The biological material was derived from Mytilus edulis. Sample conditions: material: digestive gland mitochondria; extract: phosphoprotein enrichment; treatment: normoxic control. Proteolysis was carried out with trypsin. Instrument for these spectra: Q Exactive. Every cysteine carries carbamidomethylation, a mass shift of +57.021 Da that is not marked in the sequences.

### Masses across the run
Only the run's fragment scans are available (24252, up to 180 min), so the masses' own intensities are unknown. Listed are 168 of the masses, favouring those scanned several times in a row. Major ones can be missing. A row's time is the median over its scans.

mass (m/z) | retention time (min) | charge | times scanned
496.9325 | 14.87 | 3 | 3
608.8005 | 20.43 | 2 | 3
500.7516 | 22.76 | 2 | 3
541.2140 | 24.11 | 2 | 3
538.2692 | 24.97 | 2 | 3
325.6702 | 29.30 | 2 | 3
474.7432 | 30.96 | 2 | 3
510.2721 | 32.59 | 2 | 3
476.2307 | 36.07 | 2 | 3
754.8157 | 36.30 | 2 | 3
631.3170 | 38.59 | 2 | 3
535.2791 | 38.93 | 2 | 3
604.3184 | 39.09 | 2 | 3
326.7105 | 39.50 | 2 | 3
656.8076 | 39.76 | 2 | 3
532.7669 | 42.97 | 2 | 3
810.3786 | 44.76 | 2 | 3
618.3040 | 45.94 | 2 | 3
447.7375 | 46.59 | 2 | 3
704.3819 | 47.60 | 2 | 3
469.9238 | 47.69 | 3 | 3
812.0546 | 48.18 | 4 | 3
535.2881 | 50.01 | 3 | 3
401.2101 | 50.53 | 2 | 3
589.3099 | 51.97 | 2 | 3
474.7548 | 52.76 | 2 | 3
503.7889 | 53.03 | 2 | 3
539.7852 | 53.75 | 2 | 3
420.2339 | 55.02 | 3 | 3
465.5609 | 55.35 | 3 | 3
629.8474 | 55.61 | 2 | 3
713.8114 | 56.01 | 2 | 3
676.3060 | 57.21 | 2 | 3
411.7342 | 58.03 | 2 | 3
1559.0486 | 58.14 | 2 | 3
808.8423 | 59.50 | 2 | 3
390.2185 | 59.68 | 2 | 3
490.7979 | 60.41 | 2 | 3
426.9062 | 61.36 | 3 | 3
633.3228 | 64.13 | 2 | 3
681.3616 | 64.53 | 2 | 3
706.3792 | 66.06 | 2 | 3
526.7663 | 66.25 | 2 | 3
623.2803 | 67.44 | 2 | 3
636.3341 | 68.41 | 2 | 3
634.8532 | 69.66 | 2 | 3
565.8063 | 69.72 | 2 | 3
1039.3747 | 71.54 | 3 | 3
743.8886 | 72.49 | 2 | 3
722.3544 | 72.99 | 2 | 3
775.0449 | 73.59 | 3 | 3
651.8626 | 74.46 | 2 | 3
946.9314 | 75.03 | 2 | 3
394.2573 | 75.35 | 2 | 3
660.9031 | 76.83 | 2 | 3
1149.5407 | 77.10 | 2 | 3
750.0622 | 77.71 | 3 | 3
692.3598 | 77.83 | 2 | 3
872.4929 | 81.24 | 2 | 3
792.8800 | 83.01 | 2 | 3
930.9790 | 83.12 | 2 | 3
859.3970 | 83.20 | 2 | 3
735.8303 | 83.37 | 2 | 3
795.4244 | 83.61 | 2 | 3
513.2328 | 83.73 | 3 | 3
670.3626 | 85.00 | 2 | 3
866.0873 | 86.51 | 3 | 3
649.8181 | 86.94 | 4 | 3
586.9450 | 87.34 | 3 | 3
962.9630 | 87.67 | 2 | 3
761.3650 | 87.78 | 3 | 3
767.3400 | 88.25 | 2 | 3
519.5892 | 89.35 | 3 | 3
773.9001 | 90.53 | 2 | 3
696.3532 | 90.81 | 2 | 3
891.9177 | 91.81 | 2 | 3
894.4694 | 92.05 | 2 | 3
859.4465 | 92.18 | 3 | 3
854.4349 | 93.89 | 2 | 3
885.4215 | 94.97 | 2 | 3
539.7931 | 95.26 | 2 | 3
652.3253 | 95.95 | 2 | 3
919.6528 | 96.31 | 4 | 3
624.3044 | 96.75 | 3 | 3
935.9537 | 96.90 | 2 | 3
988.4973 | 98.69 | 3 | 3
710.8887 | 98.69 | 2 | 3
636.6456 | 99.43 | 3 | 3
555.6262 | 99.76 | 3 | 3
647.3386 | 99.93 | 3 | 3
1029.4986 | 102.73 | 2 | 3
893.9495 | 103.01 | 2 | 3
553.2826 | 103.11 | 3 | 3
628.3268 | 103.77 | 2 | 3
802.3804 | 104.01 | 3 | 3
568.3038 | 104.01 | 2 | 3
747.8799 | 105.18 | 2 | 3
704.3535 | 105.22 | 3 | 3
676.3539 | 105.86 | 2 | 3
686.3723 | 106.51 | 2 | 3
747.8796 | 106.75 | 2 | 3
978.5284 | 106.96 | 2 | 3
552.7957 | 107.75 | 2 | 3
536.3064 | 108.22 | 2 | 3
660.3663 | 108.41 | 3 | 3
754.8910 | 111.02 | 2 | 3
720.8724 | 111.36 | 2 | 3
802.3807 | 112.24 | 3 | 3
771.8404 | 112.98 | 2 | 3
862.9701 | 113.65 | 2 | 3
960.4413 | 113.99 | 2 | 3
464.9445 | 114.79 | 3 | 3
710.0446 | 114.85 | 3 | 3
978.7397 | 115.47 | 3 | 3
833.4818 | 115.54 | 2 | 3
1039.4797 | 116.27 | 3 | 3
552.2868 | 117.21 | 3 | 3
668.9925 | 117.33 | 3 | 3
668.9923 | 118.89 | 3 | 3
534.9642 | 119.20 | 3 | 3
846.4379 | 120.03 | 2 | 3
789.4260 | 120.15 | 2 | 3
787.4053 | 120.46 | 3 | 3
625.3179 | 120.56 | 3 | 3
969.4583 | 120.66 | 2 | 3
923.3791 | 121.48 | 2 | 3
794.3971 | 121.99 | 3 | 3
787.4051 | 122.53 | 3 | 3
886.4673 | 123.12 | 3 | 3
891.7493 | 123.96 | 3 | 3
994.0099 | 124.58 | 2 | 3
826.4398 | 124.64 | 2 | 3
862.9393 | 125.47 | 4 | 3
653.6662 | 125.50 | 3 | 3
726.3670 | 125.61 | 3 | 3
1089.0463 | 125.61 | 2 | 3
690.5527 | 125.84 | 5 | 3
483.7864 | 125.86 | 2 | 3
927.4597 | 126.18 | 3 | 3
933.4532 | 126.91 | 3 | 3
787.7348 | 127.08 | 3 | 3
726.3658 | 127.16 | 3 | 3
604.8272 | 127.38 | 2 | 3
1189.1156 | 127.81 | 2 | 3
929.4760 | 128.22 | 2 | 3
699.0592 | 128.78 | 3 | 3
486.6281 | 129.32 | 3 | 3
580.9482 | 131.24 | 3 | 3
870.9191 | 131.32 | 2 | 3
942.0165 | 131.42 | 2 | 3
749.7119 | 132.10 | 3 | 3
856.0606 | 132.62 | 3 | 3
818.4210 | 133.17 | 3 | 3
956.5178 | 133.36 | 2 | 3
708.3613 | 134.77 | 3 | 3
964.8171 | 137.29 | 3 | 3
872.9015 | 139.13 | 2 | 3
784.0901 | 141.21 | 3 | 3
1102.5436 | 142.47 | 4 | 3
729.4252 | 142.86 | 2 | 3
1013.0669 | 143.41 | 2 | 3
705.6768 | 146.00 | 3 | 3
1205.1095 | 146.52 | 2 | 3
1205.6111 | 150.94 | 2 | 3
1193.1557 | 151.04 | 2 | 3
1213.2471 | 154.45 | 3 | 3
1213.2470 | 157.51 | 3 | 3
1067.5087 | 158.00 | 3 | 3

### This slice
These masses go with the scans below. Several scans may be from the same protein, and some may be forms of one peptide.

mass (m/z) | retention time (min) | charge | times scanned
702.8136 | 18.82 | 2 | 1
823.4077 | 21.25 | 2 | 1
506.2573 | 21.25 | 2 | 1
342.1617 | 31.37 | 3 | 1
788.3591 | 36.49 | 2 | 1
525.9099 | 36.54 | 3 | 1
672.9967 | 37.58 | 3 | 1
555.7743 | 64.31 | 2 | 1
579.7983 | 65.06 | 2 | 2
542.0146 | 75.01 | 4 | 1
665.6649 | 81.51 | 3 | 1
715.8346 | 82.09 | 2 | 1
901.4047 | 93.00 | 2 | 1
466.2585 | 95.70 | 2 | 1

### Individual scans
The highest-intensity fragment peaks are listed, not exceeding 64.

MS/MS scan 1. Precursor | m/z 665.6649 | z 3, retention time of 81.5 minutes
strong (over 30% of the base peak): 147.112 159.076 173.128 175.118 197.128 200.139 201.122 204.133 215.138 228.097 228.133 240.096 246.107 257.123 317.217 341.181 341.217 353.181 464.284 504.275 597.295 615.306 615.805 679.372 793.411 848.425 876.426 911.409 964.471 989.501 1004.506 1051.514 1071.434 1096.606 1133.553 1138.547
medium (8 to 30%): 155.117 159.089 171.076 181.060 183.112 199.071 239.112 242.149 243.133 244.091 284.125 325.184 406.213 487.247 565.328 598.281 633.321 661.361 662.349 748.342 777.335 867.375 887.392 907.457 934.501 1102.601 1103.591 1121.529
Sequence: SASLQQIESSGNNNTFLGK (0.99)
From: Signal recognition particle receptor subunit beta (MEDL_28943, A0A8S3S250)
Annotated peaks:
y1+	147.112
y2+	204.133
y3+	317.217
y4+	464.284
y5+	565.328
y6+	679.372
y7+	793.411
y8+	907.457
y9+	964.471
y10+	1051.514
y11+	1138.547
b2+	159.076
b3+	246.107
b5+	487.247
b6+	615.306
y6-H2O+	661.361
y6-NH3+	662.349
y11-NH3+	1121.529
b3-H2O+	228.097
b4-H2O+	341.181
b6-H2O+	597.295
b6-NH3+	598.281

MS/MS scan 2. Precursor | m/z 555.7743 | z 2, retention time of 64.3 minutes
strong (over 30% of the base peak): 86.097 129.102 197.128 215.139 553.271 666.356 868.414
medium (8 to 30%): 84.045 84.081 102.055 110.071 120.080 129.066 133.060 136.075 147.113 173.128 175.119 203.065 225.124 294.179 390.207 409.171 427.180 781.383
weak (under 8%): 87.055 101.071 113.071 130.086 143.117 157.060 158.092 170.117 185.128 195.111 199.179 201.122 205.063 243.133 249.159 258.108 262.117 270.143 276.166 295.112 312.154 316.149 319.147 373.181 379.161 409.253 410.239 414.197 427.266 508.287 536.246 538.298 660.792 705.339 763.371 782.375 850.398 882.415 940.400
Sequence: EISDIYNTR (0.99)
From: PSMD3 (MEDL_17402, A0A8S3R5F4)
Annotated peaks:
y1+	175.119
y2+	276.166
y3+	390.207
y4+	553.271
y5+	666.356
y6+	781.383
y7+	868.414
b2+	243.133
y1-NH3+	158.092
y3-NH3+	373.181
y4-NH3+	536.246
y6-H2O+	763.371
y7-H2O+	850.398
b2-H2O+	225.124
b3-H2O+	312.154
b4-H2O+	427.180
a1+	102.055
a2+	215.139
internal-IS-CO	173.128
internal-IS	201.122
internal-SD	203.065
internal-ISD	316.149
internal-YNT	379.161
imm(E-H2O)	84.045
imm(L/I)	86.097
imm(N)	87.055
imm(Y)	136.075

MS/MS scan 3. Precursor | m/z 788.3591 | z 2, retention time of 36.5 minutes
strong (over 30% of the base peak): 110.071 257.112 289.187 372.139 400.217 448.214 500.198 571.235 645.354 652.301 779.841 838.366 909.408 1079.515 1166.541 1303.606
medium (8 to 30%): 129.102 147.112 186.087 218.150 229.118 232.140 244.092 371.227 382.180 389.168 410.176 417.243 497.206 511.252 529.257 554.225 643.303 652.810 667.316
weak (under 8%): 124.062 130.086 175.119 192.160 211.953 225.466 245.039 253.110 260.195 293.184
Sequence: SGQHSGLAFQDSEGR (0.99)
From: Fascin (MEDL_43946, A0A8S3TBM3)
Annotated peaks:
y1+	175.119
y2+	232.140
y4+	448.214
y7+	838.366
y8+	909.408
y10+	1079.515
y11+	1166.541
y12+	1303.606
y12++	652.301
b4+	410.176
b5+	497.206
b6+	554.225
b7+	667.316
y12-H2O++	643.303
a4+	382.180
prec-NH3++	779.841
internal-GQ	186.087
internal-QD	244.092
imm(H)	110.071

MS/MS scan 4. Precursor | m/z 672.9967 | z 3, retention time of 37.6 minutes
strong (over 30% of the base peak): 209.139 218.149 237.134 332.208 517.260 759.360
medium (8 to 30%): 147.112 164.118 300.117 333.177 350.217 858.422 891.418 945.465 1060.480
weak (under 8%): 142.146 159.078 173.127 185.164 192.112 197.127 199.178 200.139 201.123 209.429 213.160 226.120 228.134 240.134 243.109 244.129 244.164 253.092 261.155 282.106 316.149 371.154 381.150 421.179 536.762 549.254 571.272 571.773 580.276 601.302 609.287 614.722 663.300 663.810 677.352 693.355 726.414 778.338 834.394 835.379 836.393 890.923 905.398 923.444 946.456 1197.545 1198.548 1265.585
Sequence: HVIINN(+0.98)GAHDSVGGQPSDAK (0.85) / HVIIN(+0.98)NGAHDSVGGQPSDAK (0.15)
These differ only in where the modification sits.
From: 2-hydroxyacyl-CoA lyase 2 (MEDL_24594, A0A8S3RW58)
Annotated peaks (first sequence):
y1+	147.112
y2+	218.149
y3+	333.177
y5+	517.260
y8+	759.360
y9+	858.422
y10+	945.465
y11+	1060.480
y12+	1197.545
y14++	663.300
y18++	890.923
b2+	237.134
b3+	350.217
b10++	536.762
b11++	580.276
y2-H2O+	200.139
y2-NH3+	201.123
y3-NH3+	316.149
b3-H2O+	332.208
b11-H2O++	571.272
b18-H2O++	891.418
a2+	209.139
internal-VI-CO	185.164
internal-VI	213.160
internal-QP	226.120
internal-IN	228.134
internal-GGQ	243.109
internal-SVG	244.129
internal-HD	253.092
internal-PSD-H2O	282.106
internal-PSD	300.117
internal-PSDA	371.154
internal-N(+0.98)GAH	381.150
b11-H2O++ isotope	571.773
y12+ isotope	1198.548

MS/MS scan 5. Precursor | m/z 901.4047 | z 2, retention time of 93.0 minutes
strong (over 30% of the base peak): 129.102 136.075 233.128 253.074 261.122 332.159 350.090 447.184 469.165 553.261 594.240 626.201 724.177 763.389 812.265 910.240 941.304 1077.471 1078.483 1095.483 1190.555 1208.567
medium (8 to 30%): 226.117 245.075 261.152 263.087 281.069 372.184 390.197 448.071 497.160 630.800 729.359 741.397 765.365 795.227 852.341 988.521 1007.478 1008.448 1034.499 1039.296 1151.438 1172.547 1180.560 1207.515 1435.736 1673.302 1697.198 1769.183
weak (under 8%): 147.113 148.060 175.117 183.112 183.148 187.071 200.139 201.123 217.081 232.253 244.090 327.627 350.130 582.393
Sequence: no peptide assigned

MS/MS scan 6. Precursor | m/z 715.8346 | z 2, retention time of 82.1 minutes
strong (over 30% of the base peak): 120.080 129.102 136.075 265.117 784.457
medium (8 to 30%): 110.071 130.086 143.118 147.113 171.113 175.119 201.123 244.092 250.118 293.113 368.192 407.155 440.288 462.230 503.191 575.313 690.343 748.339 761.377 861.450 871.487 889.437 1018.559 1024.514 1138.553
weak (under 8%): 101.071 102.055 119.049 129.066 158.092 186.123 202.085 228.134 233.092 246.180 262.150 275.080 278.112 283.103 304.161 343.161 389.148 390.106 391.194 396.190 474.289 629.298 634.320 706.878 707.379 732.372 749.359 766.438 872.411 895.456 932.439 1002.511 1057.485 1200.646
Sequence: YENYLNCDLVK (0.99)
From: PIK3CA_B_D (MEDL_61433, A0A8S3V4B9)
Annotated peaks:
y1+	147.113
y2+	246.180
y4+	474.289
y5+	634.320
y7+	861.450
y8+	1024.514
y9+	1138.553
b2+	293.113
b3+	407.155
y1-H2O+	129.102
y1-NH3+	130.086
b3-H2O+	389.148
a2+	265.117
internal-NCD	390.106
internal-NYL	391.194
internal-LNCD	503.191
imm(E)	102.055
imm(Y)	136.075

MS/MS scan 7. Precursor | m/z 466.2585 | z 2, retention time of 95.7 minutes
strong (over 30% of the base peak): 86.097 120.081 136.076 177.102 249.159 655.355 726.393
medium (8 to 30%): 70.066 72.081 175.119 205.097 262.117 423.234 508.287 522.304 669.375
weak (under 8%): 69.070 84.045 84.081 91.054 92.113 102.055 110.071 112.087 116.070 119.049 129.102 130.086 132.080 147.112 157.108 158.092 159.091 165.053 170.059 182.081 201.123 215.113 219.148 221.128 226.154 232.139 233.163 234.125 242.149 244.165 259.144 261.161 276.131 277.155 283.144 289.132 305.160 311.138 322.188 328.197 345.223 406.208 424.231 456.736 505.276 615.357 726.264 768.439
Sequence: YLFYLGR (0.90)
From: PSMD3 (MEDL_17402, A0A8S3R5F4)
Annotated peaks:
y1+	175.119
y2+	232.139
y3+	345.223
y4+	508.287
y5+	655.355
y6+	768.439
b2+	277.155
y1-H2O+	157.108
y1-NH3+	158.092
y2-NH3+	215.113
y3-NH3+	328.197
b2-H2O+	259.144
b3-H2O+	406.208
a2+	249.159
internal-LF-CO	233.163
internal-LF	261.161
internal-FY-CO	283.144
internal-FY	311.138
imm(L/I)	86.097
imm(R-NH3)	112.087
imm(F)	120.081
imm(Y)	136.076

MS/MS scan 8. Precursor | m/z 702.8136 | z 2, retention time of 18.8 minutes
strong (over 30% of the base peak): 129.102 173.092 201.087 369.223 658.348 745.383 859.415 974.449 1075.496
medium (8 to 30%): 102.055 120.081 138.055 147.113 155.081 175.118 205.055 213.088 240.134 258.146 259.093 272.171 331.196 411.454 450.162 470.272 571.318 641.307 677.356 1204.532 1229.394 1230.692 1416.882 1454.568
Sequence: AEETDNSSTTPPR (0.99)
From: SLC4A7 (MEDL_56183, A0A8S3UJN4)
Annotated peaks:
y1+	175.118
y2+	272.171
y3+	369.223
y4+	470.272
y5+	571.318
y6+	658.348
y7+	745.383
y8+	859.415
y9+	974.449
y10+	1075.496
y11+	1204.532
b2+	201.087
a2+	173.092
internal-EE	259.093
imm(E)	102.055

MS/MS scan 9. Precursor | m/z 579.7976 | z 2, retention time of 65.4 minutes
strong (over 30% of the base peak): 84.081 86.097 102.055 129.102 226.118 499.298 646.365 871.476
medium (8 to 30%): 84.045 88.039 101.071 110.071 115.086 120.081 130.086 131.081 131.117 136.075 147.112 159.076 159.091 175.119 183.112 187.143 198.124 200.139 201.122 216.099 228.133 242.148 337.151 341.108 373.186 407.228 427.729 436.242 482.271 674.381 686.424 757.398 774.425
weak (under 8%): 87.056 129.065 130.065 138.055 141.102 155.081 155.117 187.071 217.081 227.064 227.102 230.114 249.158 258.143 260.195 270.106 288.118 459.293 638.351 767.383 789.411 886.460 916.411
Sequence: TGEPQFPLNR (0.99)
From: 2-hydroxyacyl-CoA lyase 2 (MEDL_24594, A0A8S3RW58)
Annotated peaks:
y1+	175.119
y4+	499.298
y5+	646.365
y6+	774.425
y7+	871.476
y7++	436.242
b2+	159.076
b3+	288.118
y4-NH3+	482.271
y6-NH3+	757.398
y7-NH3++	427.729
b3-H2O+	270.106
a2+	131.081
internal-GE	187.071
internal-PQ-CO	198.124
internal-LN-CO	200.139
internal-PQ	226.118
internal-EP	227.102
internal-LN	228.133
internal-PQF	373.186
imm(E-H2O)	84.045
imm(L/I)	86.097
imm(N)	87.056
imm(Q)	101.071
imm(E)	102.055
imm(F)	120.081

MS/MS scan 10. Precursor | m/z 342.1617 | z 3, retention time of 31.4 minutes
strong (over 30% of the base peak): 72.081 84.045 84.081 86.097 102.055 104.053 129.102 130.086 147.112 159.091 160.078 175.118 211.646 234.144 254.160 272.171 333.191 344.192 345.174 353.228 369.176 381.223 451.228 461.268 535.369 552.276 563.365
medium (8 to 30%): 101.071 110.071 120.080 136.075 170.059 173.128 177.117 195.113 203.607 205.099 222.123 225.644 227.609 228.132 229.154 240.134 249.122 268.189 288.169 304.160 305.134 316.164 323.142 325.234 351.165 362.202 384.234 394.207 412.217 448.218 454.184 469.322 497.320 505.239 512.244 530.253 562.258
Sequence: none found

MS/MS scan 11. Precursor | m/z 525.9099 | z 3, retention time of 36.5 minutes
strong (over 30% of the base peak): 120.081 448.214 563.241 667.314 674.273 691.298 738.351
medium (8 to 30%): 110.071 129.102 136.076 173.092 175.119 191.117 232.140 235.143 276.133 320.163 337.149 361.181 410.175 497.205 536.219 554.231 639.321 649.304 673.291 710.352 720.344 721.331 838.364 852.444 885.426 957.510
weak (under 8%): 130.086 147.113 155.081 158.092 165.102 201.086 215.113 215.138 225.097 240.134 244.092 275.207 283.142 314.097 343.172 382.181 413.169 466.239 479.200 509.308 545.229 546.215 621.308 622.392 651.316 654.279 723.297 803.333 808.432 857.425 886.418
The same neutral mass as scan 3, in a different charge state and at about the same time. Shared peaks include that scan's b4+, b5+, b6+, b7+, y1+, y2+, y4+ and y7+.
Sequence: SGQHSGLAFQDSEGR (0.99)
From: Fascin (MEDL_43946, A0A8S3TBM3)
Annotated peaks:
y1+	175.119
y2+	232.140
y3+	361.181
y4+	448.214
y5+	563.241
y6+	691.298
y7+	838.364
b4+	410.175
b5+	497.205
b6+	554.231
b7+	667.314
b8+	738.351
b9+	885.426
y1-NH3+	158.092
y2-NH3+	215.113
y3-H2O+	343.172
y5-H2O+	545.229
y5-NH3+	546.215
y6-H2O+	673.291
y6-NH3+	674.273
y6-H2O++	337.149
b5-H2O+	479.200
b6-H2O+	536.219
b7-H2O+	649.304
b8-H2O+	720.344
b8-NH3+	721.331
a4+	382.181
a7+	639.321
a8+	710.352
a9+	857.425
internal-HS	225.097
internal-QD	244.092
internal-FQ	276.133
imm(H)	110.071
imm(F)	120.081

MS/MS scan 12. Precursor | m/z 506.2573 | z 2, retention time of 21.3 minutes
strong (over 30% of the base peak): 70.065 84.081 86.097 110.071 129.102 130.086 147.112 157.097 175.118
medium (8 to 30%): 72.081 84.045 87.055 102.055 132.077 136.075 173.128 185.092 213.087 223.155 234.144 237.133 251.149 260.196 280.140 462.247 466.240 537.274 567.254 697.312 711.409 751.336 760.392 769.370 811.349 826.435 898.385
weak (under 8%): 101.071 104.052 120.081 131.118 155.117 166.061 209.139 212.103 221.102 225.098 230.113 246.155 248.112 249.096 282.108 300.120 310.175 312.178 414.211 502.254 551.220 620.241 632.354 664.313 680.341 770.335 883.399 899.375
Sequence: no reliable match

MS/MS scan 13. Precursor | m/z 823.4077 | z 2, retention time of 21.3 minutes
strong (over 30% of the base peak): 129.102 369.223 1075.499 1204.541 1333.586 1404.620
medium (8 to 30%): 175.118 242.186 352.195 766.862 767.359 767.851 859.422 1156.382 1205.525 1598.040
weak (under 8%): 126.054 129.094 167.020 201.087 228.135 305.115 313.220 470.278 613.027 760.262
Compared with scan 8, the neutral mass is about 241.19 Da heavier. Shared peaks include that scan's y1+, y3+, y8+ and y11+.
Sequence: IKAEETDNSSTTPPR (0.99)
From: SLC4A7 (MEDL_56183, A0A8S3UJN4)
Annotated peaks:
y1+	175.118
y3+	369.223
y8+	859.422
y11+	1204.541
y12+	1333.586
y13+	1404.620
y14++	766.862
b2+	242.186
b3+	313.220
b10+	1075.499
y3-NH3+	352.195
internal-AE	201.087
y14++ isotope	767.359

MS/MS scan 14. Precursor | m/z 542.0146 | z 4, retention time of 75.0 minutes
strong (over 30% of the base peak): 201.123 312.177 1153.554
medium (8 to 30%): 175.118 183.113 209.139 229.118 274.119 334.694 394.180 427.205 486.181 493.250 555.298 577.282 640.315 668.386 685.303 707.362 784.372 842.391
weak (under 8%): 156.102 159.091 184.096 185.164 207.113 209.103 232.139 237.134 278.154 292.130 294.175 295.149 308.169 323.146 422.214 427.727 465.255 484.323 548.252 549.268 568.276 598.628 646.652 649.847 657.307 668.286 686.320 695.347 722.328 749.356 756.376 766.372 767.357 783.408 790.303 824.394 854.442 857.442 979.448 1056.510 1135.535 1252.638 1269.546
Sequence: DLGSFANAHVPSDADIKDHR (0.99)
From: SLC4A7 (MEDL_56183, A0A8S3UJN4)
Annotated peaks:
y1+	175.118
y2+	312.177
y3+	427.205
y4+	555.298
y4++	278.154
y5+	668.386
y5++	334.694
y6+	783.408
y7+	854.442
y7++	427.727
y9+	1056.510
y10+	1153.554
y10++	577.282
y11+	1252.638
y12++	695.347
y15+++	549.268
b2+	229.118
y2-NH3+	295.149
y6-NH3+	766.372
y10-H2O+	1135.535
y10-H2O++	568.276
a2+	201.123
internal-AH	209.103
internal-HV-CO	209.139
internal-HV	237.134
internal-GSF-H2O	274.119
internal-GSF	292.130
internal-AHV	308.169
internal-NAH	323.146
internal-ANAH	394.180
internal-NAHV	422.214
internal-PSDAD	486.181

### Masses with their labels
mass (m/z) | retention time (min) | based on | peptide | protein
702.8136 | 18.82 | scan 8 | AEETDNSSTTPPR | SLC4A7 (A0A8S3UJN4)
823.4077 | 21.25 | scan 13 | IKAEETDNSSTTPPR | SLC4A7 (A0A8S3UJN4)
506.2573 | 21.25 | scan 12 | not assigned | -
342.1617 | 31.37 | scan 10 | not assigned | -
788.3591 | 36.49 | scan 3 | SGQHSGLAFQDSEGR | Fascin (A0A8S3TBM3)
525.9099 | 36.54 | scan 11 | SGQHSGLAFQDSEGR | Fascin (A0A8S3TBM3)
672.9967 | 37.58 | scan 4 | HVIINN(+0.98)GAHDSVGGQPSDAK (site uncertain) | 2-hydroxyacyl-CoA lyase 2 (A0A8S3RW58)
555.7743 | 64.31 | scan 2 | EISDIYNTR | PSMD3 (A0A8S3R5F4)
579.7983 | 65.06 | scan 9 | TGEPQFPLNR | 2-hydroxyacyl-CoA lyase 2 (A0A8S3RW58)
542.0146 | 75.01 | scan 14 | DLGSFANAHVPSDADIKDHR | SLC4A7 (A0A8S3UJN4)
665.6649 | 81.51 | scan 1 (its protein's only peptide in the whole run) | SASLQQIESSGNNNTFLGK | Signal recognition particle receptor subunit beta (A0A8S3S250) (rests on one peptide)
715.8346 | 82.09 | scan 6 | YENYLNCDLVK | PIK3CA_B_D (A0A8S3V4B9)
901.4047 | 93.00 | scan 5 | not assigned | -
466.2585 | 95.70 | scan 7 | YLFYLGR | PSMD3 (A0A8S3R5F4)

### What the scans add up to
- Scans 2 and 7: 2 peptides of PSMD3 (MEDL_17402, A0A8S3R5F4). These scans cover residues 265-271 and 370-378 of its 418 residues.
- Scans 4 and 9: 2 peptides of 2-hydroxyacyl-CoA lyase 2 (MEDL_24594, A0A8S3RW58). These scans cover residues 258-267 and 364-383 of its 460 residues.
- Scans 8, 13 and 14: 3 peptides of SLC4A7 (MEDL_56183, A0A8S3UJN4). These scans cover residues 15-34 and 68-82 of its 298 residues.